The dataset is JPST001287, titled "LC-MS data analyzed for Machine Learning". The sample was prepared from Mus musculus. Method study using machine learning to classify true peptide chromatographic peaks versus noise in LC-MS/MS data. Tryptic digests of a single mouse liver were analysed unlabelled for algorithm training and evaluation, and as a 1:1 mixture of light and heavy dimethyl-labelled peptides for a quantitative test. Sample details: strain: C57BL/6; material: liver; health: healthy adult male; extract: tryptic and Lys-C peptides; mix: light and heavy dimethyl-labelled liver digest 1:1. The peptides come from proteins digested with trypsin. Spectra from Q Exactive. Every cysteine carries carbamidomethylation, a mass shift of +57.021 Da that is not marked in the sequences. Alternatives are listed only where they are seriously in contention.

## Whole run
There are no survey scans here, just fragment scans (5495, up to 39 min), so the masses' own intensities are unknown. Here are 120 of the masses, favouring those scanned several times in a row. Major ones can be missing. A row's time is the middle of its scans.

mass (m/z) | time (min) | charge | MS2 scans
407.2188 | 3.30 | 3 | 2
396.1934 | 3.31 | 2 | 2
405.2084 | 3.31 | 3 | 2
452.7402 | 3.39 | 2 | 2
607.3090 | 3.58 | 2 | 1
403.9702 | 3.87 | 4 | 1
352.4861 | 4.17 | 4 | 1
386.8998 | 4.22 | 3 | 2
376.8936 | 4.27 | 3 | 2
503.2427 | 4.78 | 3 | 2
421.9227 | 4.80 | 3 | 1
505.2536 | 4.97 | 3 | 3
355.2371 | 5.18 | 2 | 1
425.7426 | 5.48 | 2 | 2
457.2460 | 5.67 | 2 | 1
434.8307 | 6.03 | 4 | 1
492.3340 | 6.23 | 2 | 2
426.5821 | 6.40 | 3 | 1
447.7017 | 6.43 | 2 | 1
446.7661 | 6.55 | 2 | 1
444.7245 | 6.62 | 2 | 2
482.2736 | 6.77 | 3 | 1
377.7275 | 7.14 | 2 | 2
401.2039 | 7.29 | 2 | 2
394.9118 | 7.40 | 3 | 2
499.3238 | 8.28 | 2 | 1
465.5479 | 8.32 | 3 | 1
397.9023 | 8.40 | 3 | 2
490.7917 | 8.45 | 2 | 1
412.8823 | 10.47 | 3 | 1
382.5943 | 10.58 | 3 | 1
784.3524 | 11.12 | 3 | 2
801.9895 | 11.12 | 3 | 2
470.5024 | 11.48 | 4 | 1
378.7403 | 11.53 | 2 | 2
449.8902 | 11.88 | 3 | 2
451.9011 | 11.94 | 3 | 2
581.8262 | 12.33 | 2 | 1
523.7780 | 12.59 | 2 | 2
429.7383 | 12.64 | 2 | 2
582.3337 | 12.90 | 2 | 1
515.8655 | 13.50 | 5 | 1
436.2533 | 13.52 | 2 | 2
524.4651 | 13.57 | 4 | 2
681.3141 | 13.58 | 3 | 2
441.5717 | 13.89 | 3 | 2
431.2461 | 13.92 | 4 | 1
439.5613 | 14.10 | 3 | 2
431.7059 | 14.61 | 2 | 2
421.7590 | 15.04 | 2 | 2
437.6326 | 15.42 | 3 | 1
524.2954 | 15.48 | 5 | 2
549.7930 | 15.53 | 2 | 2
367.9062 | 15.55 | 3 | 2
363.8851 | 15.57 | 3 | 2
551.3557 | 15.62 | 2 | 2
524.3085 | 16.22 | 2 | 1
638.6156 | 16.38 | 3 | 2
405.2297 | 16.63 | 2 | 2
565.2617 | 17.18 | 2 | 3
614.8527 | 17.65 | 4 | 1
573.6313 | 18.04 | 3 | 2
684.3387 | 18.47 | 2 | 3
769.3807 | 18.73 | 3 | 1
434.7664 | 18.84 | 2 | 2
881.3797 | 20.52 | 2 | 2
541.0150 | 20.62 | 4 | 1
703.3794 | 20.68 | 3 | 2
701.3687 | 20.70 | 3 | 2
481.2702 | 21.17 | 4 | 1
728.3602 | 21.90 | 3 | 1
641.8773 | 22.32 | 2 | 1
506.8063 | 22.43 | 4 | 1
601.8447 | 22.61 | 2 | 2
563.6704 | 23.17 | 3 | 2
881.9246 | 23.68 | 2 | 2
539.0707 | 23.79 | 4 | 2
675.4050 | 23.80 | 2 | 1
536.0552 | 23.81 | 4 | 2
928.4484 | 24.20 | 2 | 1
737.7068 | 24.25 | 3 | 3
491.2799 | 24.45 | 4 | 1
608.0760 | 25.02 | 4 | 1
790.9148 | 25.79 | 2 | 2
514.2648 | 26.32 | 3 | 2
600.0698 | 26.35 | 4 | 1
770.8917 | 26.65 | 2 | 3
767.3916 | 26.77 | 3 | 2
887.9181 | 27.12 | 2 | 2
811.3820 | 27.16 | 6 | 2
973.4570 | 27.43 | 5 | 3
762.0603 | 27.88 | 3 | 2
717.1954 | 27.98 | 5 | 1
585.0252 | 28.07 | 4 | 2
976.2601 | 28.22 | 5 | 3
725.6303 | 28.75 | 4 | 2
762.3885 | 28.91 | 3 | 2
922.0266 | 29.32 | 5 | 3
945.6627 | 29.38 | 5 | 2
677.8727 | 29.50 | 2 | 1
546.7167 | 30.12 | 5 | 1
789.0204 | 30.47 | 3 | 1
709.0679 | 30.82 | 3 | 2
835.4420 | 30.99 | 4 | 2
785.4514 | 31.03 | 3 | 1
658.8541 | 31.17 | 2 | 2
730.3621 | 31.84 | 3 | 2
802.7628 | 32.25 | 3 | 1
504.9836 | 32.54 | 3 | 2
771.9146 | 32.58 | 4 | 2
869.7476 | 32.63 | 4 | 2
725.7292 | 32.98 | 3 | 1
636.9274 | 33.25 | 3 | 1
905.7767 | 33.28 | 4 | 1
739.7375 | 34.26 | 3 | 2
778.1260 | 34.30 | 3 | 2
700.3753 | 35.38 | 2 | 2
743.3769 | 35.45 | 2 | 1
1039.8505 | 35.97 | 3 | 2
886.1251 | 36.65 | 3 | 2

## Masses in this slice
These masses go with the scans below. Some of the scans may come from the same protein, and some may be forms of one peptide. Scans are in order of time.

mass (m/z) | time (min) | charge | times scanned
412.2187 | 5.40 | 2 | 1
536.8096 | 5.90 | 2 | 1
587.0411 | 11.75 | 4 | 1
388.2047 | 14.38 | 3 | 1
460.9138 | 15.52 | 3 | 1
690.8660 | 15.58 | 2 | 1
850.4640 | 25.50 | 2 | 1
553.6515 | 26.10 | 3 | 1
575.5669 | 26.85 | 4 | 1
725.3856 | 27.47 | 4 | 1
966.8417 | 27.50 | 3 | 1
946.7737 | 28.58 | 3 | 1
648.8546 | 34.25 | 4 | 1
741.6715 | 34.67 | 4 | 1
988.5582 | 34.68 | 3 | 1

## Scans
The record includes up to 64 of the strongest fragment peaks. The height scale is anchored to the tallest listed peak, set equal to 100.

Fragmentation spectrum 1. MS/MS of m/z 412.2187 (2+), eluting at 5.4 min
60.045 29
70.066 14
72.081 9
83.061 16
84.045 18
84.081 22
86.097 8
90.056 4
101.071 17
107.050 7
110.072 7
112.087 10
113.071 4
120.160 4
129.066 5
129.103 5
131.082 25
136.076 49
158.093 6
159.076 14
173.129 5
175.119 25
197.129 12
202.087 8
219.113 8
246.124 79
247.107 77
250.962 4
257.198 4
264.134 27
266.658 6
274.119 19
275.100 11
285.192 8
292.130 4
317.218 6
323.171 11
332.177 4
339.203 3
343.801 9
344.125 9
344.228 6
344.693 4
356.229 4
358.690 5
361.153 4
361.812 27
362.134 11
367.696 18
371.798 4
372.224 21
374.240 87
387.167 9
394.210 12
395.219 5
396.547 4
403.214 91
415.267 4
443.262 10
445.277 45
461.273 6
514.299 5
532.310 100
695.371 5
Sequences that fit:
1. QYSAGK(me2)AA [highly likely]
Protein: Carbamoyl-phosphate synthase [ammonia], mitochondrial (Cps1, Q8C196)
Fragment ions: 90.056 is y1, 317.218 is y3, 374.240 is y4, 445.277 is y5, 532.310 is y6, 266.658 is y6++, 695.371 is y7, 292.130 is b2, 332.177 is b6++, 367.696 is b7++, 356.229 is y4-H2O, 514.299 is y6-H2O, 274.119 is b2-H2O, 275.100 is b2-NH3, 361.153 is b3-H2O, 362.134 is b3-NH3, 323.171 is b6-H2O++, 358.690 is b7-H2O++, 101.071 is a1, 264.134 is a2, 403.214 is precursor-H2O++, 129.066 is int AG, 131.082 is int SA-CO, 159.076 is int SA, 285.192 is int AGK(me2), 372.224 is int SAGK(me2), 60.045 is imm S, 84.045 is imm Q-NH3, 136.076 is imm Y

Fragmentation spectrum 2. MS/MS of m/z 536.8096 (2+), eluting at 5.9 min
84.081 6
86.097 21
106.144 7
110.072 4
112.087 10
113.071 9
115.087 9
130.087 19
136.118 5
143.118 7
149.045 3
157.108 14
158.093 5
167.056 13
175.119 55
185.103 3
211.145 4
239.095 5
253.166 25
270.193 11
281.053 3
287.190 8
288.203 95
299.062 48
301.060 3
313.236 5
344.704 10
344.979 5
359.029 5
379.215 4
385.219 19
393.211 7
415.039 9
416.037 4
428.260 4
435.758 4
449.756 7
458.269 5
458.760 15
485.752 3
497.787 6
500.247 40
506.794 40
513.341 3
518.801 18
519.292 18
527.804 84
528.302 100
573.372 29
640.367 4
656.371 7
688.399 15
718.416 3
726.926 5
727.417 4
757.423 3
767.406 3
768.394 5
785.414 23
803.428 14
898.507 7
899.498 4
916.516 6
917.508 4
Sequences that fit:
1. LRDDK(me2)ELR [highly likely]
Protein: Fumarylacetoacetase (Fah, P35505)
Fragment ions: 175.119 is y1, 288.203 is y2, 573.372 is y4, 287.190 is y4++, 688.399 is y5, 344.704 is y5++, 803.428 is y6, 270.193 is b2, 385.219 is b3, 500.247 is b4, 656.371 is b5, 785.414 is b6, 393.211 is b6++, 898.507 is b7, 449.756 is b7++, 157.108 is y1-H2O, 158.093 is y1-NH3, 253.166 is b2-NH3, 767.406 is b6-H2O, 768.394 is b6-NH3, 757.423 is a6, 527.804 is precursor-H2O++, 528.302 is precursor-NH3++, 86.097 is imm L/I, 112.087 is imm R-NH3

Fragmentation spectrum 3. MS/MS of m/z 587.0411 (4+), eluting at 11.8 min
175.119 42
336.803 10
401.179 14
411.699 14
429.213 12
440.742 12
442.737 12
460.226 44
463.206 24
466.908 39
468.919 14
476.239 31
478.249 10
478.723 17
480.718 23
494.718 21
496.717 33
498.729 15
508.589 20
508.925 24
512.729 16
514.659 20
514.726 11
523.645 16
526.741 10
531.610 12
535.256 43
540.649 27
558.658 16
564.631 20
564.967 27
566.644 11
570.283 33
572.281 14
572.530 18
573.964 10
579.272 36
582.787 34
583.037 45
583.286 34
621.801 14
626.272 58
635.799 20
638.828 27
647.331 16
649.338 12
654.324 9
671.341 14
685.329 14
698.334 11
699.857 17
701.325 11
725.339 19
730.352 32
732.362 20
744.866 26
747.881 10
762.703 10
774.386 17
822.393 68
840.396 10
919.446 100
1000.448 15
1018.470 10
Sequences that fit:
1. RPMGQMRPDNSK(me2)PPVYGACR [highly likely]
Protein: Fumarylacetoacetase (Fah, P35505)
Fragment ions: 175.119 is y1, 463.206 is y4, 626.272 is y5, 725.339 is y6, 822.393 is y7, 411.699 is y7++, 919.446 is y8, 460.226 is y8++, 638.828 is y11++, 744.866 is y13++, 654.324 is y17+++, 730.352 is y19+++, 570.283 is b5, 701.325 is b6, 429.213 is b7++, 535.256 is b9++, 635.799 is b11++, 476.239 is b12+++, 508.589 is b13+++, 573.964 is b15+++, 647.331 is b17+++, 840.396 is b7-NH3, 526.741 is b9-NH3++, 582.787 is precursor-NH3++++, 508.925 is b13+++ 13C, 583.037 is precursor-NH3++++ 13C, 583.286 is precursor-NH3++++ 13C2

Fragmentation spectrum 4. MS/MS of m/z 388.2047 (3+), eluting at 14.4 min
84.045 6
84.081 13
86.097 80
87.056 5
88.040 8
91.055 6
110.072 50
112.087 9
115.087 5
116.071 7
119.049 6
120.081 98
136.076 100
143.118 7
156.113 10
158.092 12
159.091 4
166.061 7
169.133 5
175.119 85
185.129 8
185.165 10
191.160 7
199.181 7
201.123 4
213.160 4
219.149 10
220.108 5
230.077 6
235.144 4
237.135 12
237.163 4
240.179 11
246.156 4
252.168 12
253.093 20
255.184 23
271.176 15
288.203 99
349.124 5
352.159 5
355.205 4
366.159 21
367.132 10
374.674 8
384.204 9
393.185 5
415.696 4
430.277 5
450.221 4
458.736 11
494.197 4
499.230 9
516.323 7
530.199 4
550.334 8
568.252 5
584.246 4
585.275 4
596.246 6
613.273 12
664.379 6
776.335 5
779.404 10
Sequences that fit:
1. FVHDNYVIR [almost certain]
Protein: Carbamoyl-phosphate synthase [ammonia], mitochondrial (Cps1, Q8C196)
Fragment ions: 175.119 is y1, 288.203 is y2, 550.334 is y4, 664.379 is y5, 779.404 is y6, 458.736 is y7++, 384.204 is b3, 499.230 is b4, 613.273 is b5, 776.335 is b6, 158.092 is y1-NH3, 271.176 is y2-NH3, 450.221 is y7-NH3++, 596.246 is b5-NH3, 219.149 is a2, 585.275 is a5, 185.165 is int VI-CO, 213.160 is int VI, 230.077 is int DN, 237.135 is int VH, 253.093 is int HD, 352.159 is int VHD, 530.199 is int HDNY, 86.097 is imm L/I, 87.056 is imm N, 88.040 is imm D, 110.072 is imm H, 112.087 is imm R-NH3, 120.081 is imm F, 136.076 is imm Y

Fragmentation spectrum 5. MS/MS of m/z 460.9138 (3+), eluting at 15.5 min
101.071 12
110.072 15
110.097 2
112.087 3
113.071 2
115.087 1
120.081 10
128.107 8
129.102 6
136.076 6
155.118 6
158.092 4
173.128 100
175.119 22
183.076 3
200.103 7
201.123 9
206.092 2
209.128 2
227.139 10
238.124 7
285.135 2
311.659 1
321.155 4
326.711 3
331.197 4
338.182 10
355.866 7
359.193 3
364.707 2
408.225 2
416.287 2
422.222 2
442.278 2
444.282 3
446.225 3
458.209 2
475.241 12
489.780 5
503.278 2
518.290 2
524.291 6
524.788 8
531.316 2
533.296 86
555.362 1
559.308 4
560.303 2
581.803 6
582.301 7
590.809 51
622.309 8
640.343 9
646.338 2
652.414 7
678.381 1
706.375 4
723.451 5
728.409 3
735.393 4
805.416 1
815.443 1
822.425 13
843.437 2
Sequences that fit:
1. TVDSK(me2)SLFHYR [highly likely]
Protein: Carbamoyl-phosphate synthase [ammonia], mitochondrial (Cps1, Q8C196)
Fragment ions: 175.119 is y1, 338.182 is y2, 475.241 is y3, 238.124 is y3++, 622.309 is y4, 311.659 is y4++, 735.393 is y5, 822.425 is y6, 489.780 is y7++, 533.296 is y8++, 355.866 is y8+++, 590.809 is y9++, 640.343 is y10++, 201.123 is b2, 559.308 is b5, 646.338 is b6, 158.092 is y1-NH3, 321.155 is y2-NH3, 524.291 is y8-H2O++, 524.788 is y8-NH3++, 581.803 is y9-H2O++, 582.301 is y9-NH3++, 173.128 is a2, 531.316 is a5, 285.135 is int FH, 331.197 is int SK(me2)S, 359.193 is int DSK(me2), 444.282 is int SK(me2)SL, 446.225 is int DSK(me2)S, 110.072 is imm H, 112.087 is imm R-NH3, 120.081 is imm F, 136.076 is imm Y

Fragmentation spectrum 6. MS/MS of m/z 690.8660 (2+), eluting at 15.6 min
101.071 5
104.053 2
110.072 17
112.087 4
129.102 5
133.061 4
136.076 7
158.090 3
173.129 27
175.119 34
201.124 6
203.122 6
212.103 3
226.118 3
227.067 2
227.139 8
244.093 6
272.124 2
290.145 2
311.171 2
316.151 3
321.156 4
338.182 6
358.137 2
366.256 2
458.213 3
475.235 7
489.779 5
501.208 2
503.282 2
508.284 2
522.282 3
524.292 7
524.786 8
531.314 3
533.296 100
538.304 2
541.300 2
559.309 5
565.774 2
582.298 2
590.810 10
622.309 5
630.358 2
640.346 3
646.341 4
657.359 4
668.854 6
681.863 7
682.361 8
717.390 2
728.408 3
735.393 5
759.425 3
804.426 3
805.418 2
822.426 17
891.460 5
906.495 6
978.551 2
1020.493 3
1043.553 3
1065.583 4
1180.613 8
The same neutral mass as scan 5, in a different charge state and at about the same time. The peaks in common include scan 5's y2, y4, y5, y6, y7++, y8++, y9++ and y10++.
Sequences that fit:
1. TVDSK(me2)SLFHYR [highly likely]
Protein: Carbamoyl-phosphate synthase [ammonia], mitochondrial (Cps1, Q8C196)
Fragment ions: 175.119 is y1, 338.182 is y2, 622.309 is y4, 735.393 is y5, 822.426 is y6, 978.551 is y7, 489.779 is y7++, 1065.583 is y8, 533.296 is y8++, 1180.613 is y9, 590.810 is y9++, 640.346 is y10++, 201.124 is b2, 316.151 is b3, 559.309 is b5, 646.341 is b6, 759.425 is b7, 906.495 is b8, 1043.553 is b9, 522.282 is b9++, 158.090 is y1-NH3, 321.156 is y2-NH3, 458.213 is y3-NH3, 524.292 is y8-H2O++, 524.786 is y8-NH3++, 582.298 is y9-NH3++, 541.300 is b5-H2O, 173.129 is a2, 531.314 is a5, 681.863 is precursor-H2O++, 682.361 is precursor-NH3++, 110.072 is imm H, 112.087 is imm R-NH3, 136.076 is imm Y

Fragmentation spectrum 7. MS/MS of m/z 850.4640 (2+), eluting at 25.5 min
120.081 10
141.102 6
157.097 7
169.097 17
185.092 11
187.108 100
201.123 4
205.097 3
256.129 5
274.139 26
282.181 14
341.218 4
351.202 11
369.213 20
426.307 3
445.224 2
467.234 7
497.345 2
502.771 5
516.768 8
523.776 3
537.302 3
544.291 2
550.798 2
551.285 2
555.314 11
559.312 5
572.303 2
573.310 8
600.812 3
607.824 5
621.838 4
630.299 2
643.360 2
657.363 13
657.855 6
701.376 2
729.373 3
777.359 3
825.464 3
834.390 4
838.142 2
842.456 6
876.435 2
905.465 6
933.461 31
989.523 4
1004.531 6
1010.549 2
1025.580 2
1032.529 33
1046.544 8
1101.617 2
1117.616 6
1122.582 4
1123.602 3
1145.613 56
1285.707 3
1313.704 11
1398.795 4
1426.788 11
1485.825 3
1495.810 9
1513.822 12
Sequences that fit:
1. VGFGQCAGK(me2)VLPALSPA [more likely than not]
Protein: Fumarylacetoacetase (Fah, P35505), if the peptide is right
Fragment ions: 187.108 is y2, 274.139 is y3, 555.314 is y6, 157.097 is b2, 933.461 is b9, 467.234 is b9++, 1032.529 is b10, 516.768 is b10++, 1145.613 is b11, 573.310 is b11++, 621.838 is b12++, 1313.704 is b13, 1426.788 is b14, 1513.822 is b15, 169.097 is y2-H2O, 256.129 is y3-H2O, 369.213 is y4-H2O, 537.302 is y6-H2O, 1495.810 is b15-H2O, 905.465 is a9, 1004.531 is a10, 1117.616 is a11, 1285.707 is a13, 1398.795 is a14, 1485.825 is a15, 185.092 is int SP, 201.123 is int LS, 205.097 is int GF, 282.181 is int LPA, 426.307 is int GK(me2)VL, 445.224 is int CAGK(me2), 120.081 is imm F

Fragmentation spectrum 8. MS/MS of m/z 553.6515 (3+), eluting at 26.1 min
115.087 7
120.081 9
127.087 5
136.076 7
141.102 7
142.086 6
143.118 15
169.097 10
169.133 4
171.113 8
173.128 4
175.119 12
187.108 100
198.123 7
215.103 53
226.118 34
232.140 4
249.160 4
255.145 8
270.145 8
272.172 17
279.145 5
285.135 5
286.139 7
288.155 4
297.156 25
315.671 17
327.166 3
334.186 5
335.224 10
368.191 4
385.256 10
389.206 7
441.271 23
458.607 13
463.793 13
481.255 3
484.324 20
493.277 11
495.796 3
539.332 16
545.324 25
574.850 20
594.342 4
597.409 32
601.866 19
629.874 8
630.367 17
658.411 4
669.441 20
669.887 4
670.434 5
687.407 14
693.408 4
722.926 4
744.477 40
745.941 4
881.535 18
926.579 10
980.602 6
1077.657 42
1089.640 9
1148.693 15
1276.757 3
Sequences that fit:
1. DVAPQAPVHFLVIPR [almost certain]
Protein: Adenosine 5'-monophosphoramidase HINT2 (Hint2, Q9D0S9)
Fragment ions: 175.119 is y1, 272.172 is y2, 385.256 is y3, 484.324 is y4, 597.409 is y5, 744.477 is y6, 881.535 is y7, 441.271 is y7++, 980.602 is y8, 1077.657 is y9, 539.332 is y9++, 1148.693 is y10, 574.850 is y10++, 1276.757 is y11, 687.407 is y12++, 458.607 is y12+++, 722.926 is y13++, 215.103 is b2, 286.139 is b3, 255.145 is y2-NH3, 630.367 is y11-NH3++, 187.108 is a2, 141.102 is int AP-CO, 143.118 is int VA-CO, 169.097 is int AP, 171.113 is int VA, 198.123 is int PQ-CO, 226.118 is int PQ, 285.135 is int HF, 297.156 is int APQ, 334.186 is int PVH, 368.191 is int APQA, 481.255 is int PVHF, 493.277 is int PQAPV, 594.342 is int PVHFL, 693.408 is int PVHFLV, 120.081 is imm F

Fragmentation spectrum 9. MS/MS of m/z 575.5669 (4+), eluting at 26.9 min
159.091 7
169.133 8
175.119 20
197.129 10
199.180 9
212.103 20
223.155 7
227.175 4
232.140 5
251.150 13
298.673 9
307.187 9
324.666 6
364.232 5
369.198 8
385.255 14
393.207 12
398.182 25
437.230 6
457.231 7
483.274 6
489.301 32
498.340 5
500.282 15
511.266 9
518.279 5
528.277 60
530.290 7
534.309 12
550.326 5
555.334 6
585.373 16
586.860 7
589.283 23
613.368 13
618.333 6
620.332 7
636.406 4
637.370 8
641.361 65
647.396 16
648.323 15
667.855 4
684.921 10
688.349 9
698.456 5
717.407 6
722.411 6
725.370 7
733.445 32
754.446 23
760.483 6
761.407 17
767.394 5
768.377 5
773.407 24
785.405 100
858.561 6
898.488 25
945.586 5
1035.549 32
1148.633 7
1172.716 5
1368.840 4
Sequences that fit:
1. GK(me2)ENALLPNWLHLPVGYHGR [highly likely]
Protein: Fumarylacetoacetase (Fah, P35505)
Fragment ions: 175.119 is y1, 232.140 is y2, 369.198 is y3, 589.283 is y5, 688.349 is y6, 785.405 is y7, 393.207 is y7++, 898.488 is y8, 1035.549 is y9, 518.279 is y9++, 1148.633 is y10, 667.855 is y11++, 773.407 is y13++, 528.277 is b5, 641.361 is b6, 754.446 is b7, 483.274 is b9++, 768.377 is y7-NH3, 197.129 is b2-NH3, 500.282 is a5, 613.368 is a6, 199.180 is int LL-CO, 212.103 is int PN, 223.155 is int LH-CO, 227.175 is int LL, 251.150 is int LH, 364.232 is int LHL, 398.182 is int PNW, 437.230 is int WLH, 511.266 is int LPNW, 648.323 is int PNWLH, 761.407 is int PNWLHL, 159.091 is imm W

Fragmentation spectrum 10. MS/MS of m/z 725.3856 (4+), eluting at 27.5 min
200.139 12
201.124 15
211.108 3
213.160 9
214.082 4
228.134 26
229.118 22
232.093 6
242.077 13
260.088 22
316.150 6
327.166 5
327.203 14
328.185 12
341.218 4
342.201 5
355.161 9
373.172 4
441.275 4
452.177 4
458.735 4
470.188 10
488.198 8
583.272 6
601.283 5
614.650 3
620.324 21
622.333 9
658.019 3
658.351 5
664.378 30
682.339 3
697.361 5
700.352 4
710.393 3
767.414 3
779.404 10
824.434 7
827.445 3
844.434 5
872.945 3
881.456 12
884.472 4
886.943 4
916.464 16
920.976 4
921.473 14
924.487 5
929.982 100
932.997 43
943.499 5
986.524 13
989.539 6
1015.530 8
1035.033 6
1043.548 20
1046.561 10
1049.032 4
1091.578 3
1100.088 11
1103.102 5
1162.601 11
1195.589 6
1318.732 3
Relative to scan 4, this peptide measures about 1735.92 Da heavier. Recurring here: scan 4's y5, y6 and y7++.
Sequences that fit:
1. DGSIDLVINLPNNNTK(me2)FVHDNYVIR [highly likely]
Protein: Carbamoyl-phosphate synthase [ammonia], mitochondrial (Cps1, Q8C196)
Fragment ions: 664.378 is y5, 779.404 is y6, 916.464 is y7, 458.735 is y7++, 1015.530 is y8, 1162.601 is y9, 1318.732 is y10, 710.393 is y11++, 767.414 is y12++, 824.434 is y13++, 881.456 is y14++, 929.982 is y15++, 620.324 is y15+++, 986.524 is y16++, 658.019 is y16+++, 1043.548 is y17++, 1100.088 is y18++, 260.088 is b3, 373.172 is b4, 488.198 is b5, 601.283 is b6, 700.352 is b7, 872.945 is y14-NH3++, 920.976 is y15-H2O++, 921.473 is y15-NH3++, 1035.033 is y17-NH3++, 1091.578 is y18-NH3++, 242.077 is b3-H2O, 355.161 is b4-H2O, 470.188 is b5-H2O, 583.272 is b6-H2O, 682.339 is b7-H2O, 232.093 is a3, 200.139 is int IN-CO, 201.124 is int SI, 213.160 is int LV, 228.134 is int IN, 229.118 is int ID, 316.150 is int SID, 327.203 is int VIN, 328.185 is int DLV, 341.218 is int INL, 342.201 is int IDL, 697.361 is int PNNNTK(me2), 658.351 is y16+++ 13C

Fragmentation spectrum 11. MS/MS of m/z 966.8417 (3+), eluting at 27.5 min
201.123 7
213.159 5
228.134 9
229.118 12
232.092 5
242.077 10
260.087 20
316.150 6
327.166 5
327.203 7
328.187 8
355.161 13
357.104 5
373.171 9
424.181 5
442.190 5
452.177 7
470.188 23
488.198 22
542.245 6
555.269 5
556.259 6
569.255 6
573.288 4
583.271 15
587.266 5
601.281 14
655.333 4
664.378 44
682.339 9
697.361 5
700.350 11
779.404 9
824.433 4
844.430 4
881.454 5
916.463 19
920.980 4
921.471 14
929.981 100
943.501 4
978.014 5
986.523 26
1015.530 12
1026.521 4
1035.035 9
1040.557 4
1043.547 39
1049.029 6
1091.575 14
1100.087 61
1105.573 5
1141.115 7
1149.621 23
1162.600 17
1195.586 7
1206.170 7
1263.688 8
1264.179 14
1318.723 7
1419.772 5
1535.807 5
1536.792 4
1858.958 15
The same neutral mass as scan 10, at another charge and at about the same time. Recurring here: scan 10's y9, y10, y13++, y14++, y15++, y16++, y17++ and y18++.
Sequences that fit:
1. DGSIDLVINLPNNNTK(me2)FVHDNYVIR [highly likely]
Protein: Carbamoyl-phosphate synthase [ammonia], mitochondrial (Cps1, Q8C196)
Fragment ions: 664.378 is y5, 779.404 is y6, 916.463 is y7, 1015.530 is y8, 1162.600 is y9, 1318.723 is y10, 1419.772 is y11, 824.433 is y13++, 881.454 is y14++, 1858.958 is y15, 929.981 is y15++, 986.523 is y16++, 1043.547 is y17++, 1100.087 is y18++, 1149.621 is y19++, 1206.170 is y20++, 260.087 is b3, 373.171 is b4, 488.198 is b5, 601.281 is b6, 700.350 is b7, 1040.557 is b10, 573.288 is y9-NH3++, 920.980 is y15-H2O++, 921.471 is y15-NH3++, 978.014 is y16-NH3++, 1035.035 is y17-NH3++, 1091.575 is y18-NH3++, 1141.115 is y19-NH3++, 242.077 is b3-H2O, 355.161 is b4-H2O, 470.188 is b5-H2O, 583.271 is b6-H2O, 682.339 is b7-H2O, 232.092 is a3, 201.123 is int SI, 213.159 is int LV, 228.134 is int IN, 229.118 is int ID, 316.150 is int SID, 327.203 is int VIN, 328.187 is int DLV, 697.361 is int PNNNTK(me2)

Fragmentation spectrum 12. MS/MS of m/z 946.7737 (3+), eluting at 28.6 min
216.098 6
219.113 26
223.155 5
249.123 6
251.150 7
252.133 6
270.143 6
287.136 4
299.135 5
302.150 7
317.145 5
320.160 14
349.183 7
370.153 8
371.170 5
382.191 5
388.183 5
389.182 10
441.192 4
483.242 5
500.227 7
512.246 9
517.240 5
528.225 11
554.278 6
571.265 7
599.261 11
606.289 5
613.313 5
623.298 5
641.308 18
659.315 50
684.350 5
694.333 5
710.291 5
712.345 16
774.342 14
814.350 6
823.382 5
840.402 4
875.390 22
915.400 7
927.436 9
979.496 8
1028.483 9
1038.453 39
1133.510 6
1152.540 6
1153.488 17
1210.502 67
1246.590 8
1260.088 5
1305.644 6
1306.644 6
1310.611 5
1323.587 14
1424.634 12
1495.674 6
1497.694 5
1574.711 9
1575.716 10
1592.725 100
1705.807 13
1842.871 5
Sequences that fit:
1. AFTSQASATMHLPATIGDYTDFYSSR [almost certain]
Protein: Fumarylacetoacetase (Fah, P35505)
Fragment ions: 349.183 is y3, 512.246 is y4, 659.315 is y5, 774.342 is y6, 875.390 is y7, 1038.453 is y8, 1153.488 is y9, 1210.502 is y10, 1323.587 is y11, 1424.634 is y12, 1495.674 is y13, 1592.725 is y14, 1705.807 is y15, 1842.871 is y16, 1152.540 is y21++, 1260.088 is y23++, 1310.611 is y24++, 219.113 is b2, 320.160 is b3, 606.289 is b6, 1133.510 is b11, 1246.590 is b12, 641.308 is y5-H2O, 1574.711 is y14-H2O, 302.150 is b3-H2O, 389.182 is b4-H2O, 517.240 is b5-H2O, 216.098 is int SQ, 223.155 is int HL-CO, 249.123 is int FT, 251.150 is int HL, 252.133 is int PAT-H2O, 270.143 is int PAT, 287.136 is int SQA, 299.135 is int TSQ-H2O, 317.145 is int TSQ, 370.153 is int TMH, 382.191 is int MHL, 388.183 is int TSQA, 441.192 is int ATMH, 483.242 is int TMHL, 1575.716 is y14-H2O 13C

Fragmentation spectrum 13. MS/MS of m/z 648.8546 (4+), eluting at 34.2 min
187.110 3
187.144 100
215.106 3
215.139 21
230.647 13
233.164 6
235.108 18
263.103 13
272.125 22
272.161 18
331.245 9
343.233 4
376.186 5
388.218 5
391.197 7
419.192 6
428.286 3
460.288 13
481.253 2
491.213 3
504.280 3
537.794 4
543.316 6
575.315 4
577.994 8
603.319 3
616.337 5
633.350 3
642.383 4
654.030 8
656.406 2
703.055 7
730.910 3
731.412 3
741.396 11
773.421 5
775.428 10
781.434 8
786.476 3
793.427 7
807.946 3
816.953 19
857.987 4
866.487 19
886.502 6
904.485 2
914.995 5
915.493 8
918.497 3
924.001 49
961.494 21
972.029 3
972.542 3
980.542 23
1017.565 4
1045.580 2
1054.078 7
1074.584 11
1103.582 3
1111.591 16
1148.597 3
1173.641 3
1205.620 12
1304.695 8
Sequences that fit:
1. TLGVDFIDVATK(me2)VMIGESIDEK(me2)R [highly likely]
Protein: Carbamoyl-phosphate synthase [ammonia], mitochondrial (Cps1, Q8C196)
Fragment ions: 331.245 is y2, 460.288 is y3, 230.647 is y3++, 575.315 is y4, 775.428 is y6, 388.218 is y6++, 961.494 is y8, 481.253 is y8++, 1074.584 is y9, 537.794 is y9++, 1205.620 is y10, 603.319 is y10++, 1304.695 is y11, 730.910 is y12++, 781.434 is y13++, 816.953 is y14++, 866.487 is y15++, 577.994 is y15+++, 924.001 is y16++, 616.337 is y16+++, 980.542 is y17++, 654.030 is y17+++, 1054.078 is y18++, 703.055 is y18+++, 1111.591 is y19++, 741.396 is y19+++, 793.427 is y21+++, 215.139 is b2, 272.161 is b3, 914.995 is y16-H2O++, 915.493 is y16-NH3++, 972.029 is y17-NH3++, 807.946 is b15-NH3++, 187.144 is a2, 235.108 is int DF-CO, 263.103 is int DF, 272.125 is int GVD, 376.186 is int DFI, 419.192 is int GVDF, 428.286 is int VATK(me2), 491.213 is int DFID, 731.412 is y12++ 13C

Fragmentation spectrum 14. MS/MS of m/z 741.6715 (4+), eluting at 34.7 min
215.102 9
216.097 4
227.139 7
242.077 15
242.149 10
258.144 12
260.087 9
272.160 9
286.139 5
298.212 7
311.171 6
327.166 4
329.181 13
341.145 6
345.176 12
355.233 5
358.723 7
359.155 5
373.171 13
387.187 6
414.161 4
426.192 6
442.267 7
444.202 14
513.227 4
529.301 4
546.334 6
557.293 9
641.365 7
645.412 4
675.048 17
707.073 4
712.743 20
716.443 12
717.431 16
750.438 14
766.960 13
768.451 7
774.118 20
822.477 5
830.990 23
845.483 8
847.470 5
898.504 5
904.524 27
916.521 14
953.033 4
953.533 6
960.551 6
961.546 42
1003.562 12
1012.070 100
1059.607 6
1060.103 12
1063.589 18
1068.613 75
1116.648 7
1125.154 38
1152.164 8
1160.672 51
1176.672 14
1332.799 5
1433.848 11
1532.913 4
Sequences that fit:
1. TAVDSGIALLTNFQVTK(me2)LFAEAVQK(me2)SR [highly likely]
Protein: Carbamoyl-phosphate synthase [ammonia], mitochondrial (Cps1, Q8C196)
Fragment ions: 546.334 is y4, 716.443 is y6, 358.723 is y6++, 845.483 is y7, 916.521 is y8, 1063.589 is y9, 1176.672 is y10, 1332.799 is y11, 1433.848 is y12, 717.431 is y12++, 1532.913 is y13, 766.960 is y13++, 830.990 is y14++, 904.524 is y15++, 961.546 is y16++, 641.365 is y16+++, 1012.070 is y17++, 675.048 is y17+++, 1068.613 is y18++, 712.743 is y18+++, 1125.154 is y19++, 750.438 is y19+++, 1160.672 is y20++, 774.118 is y20+++, 272.160 is b3, 387.187 is b4, 898.504 is y8-H2O, 822.477 is y14-NH3++, 953.033 is y16-NH3++, 1003.562 is y17-NH3++, 1059.607 is y18-H2O++, 1116.648 is y19-NH3++, 1152.164 is y20-NH3++, 513.227 is b6-H2O, 215.102 is int VD, 216.097 is int TN, 242.077 is int DSG-H2O, 242.149 is int GIA, 258.144 is int SGI, 260.087 is int DSG, 286.139 is int AVD, 298.212 is int IAL, 311.171 is int LTN-H2O, 329.181 is int LTN, 355.233 is int GIAL, 359.155 is int VDSG, 373.171 is int AVDS, 442.267 is int LLTN, 953.533 is y16-NH3++ 13C, 1060.103 is y18-H2O++ 13C

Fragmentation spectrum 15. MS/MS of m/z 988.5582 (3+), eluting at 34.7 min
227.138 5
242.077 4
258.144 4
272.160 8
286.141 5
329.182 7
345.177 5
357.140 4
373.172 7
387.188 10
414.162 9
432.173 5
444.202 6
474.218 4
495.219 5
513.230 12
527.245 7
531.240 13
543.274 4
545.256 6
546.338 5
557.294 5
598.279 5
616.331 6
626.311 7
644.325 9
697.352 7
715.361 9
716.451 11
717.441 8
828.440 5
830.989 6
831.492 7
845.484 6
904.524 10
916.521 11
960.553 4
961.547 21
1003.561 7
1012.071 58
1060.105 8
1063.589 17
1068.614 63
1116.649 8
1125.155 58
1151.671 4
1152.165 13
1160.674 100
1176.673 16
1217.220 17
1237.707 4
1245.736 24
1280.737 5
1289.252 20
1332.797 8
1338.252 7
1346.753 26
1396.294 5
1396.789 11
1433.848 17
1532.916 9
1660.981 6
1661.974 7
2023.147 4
The same neutral mass as scan 14, in a different charge state and at about the same time. Recurring here: scan 14's y13, y14++, y15++, y16++, y17++, y18++, y19++ and y20++.
Sequences that fit:
1. TAVDSGIALLTNFQVTK(me2)LFAEAVQK(me2)SR [highly likely]
Protein: Carbamoyl-phosphate synthase [ammonia], mitochondrial (Cps1, Q8C196)
Fragment ions: 546.338 is y4, 716.451 is y6, 845.484 is y7, 916.521 is y8, 1063.589 is y9, 1176.673 is y10, 1332.797 is y11, 1433.848 is y12, 1532.916 is y13, 1660.981 is y14, 830.989 is y14++, 904.524 is y15++, 961.547 is y16++, 2023.147 is y17, 1012.071 is y17++, 1068.614 is y18++, 1125.155 is y19++, 1160.674 is y20++, 1217.220 is y21++, 1245.736 is y22++, 1289.252 is y23++, 1346.753 is y24++, 1396.294 is y25++, 272.160 is b3, 387.188 is b4, 474.218 is b5, 531.240 is b6, 644.325 is b7, 715.361 is b8, 828.440 is b9, 1060.105 is b20++, 1003.561 is y17-NH3++, 1116.649 is y19-NH3++, 1151.671 is y20-H2O++, 1152.165 is y20-NH3++, 1280.737 is y23-NH3++, 1338.252 is y24-NH3++, 513.230 is b6-H2O, 626.311 is b7-H2O, 697.352 is b8-H2O, 616.331 is a7, 258.144 is int SGI, 286.141 is int AVD, 329.182 is int LTN, 373.172 is int AVDS, 831.492 is y14++ 13C, 1396.789 is y25++ 13C, 1661.974 is y14 13C

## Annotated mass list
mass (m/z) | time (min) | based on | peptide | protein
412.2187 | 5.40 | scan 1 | QYSAGK(me2)AA | Cps1
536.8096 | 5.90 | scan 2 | LRDDK(me2)ELR | Fah
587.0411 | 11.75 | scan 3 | RPMGQMRPDNSK(me2)PPVYGACR | Fah
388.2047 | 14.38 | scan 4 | FVHDNYVIR | Cps1
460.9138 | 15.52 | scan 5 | TVDSK(me2)SLFHYR | Cps1
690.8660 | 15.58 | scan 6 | TVDSK(me2)SLFHYR | Cps1
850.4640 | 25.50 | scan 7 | VGFGQCAGK(me2)VLPALSPA (uncertain) | Fah, if the peptide is right
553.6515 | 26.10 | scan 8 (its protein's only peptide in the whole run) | DVAPQAPVHFLVIPR | Hint2 (rests on one peptide)
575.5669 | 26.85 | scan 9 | GK(me2)ENALLPNWLHLPVGYHGR | Fah
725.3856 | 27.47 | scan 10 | DGSIDLVINLPNNNTK(me2)FVHDNYVIR | Cps1
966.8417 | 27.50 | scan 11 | DGSIDLVINLPNNNTK(me2)FVHDNYVIR | Cps1
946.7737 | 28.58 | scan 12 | AFTSQASATMHLPATIGDYTDFYSSR | Fah
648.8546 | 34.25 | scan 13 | TLGVDFIDVATK(me2)VMIGESIDEK(me2)R | Cps1
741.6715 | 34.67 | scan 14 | TAVDSGIALLTNFQVTK(me2)LFAEAVQK(me2)SR | Cps1
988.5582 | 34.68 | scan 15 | TAVDSGIALLTNFQVTK(me2)LFAEAVQK(me2)SR | Cps1

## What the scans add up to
- Scans 1, 4, 5, 6, 10, 11, 13, 14 and 15: 6 peptides of Carbamoyl-phosphate synthase [ammonia], mitochondrial (Cps1, Q8C196). These scans cover residues 1270-1292, 1429-1453 and 1455-1500 of its 1500 residues.
- Scans 2, 3, 9 and 12: 4 peptides of Fumarylacetoacetase (Fah, P35505). These scans cover residues 96-103, 106-131, 143-162 and 175-194 of its 419 residues. Scan 7 may belong here too.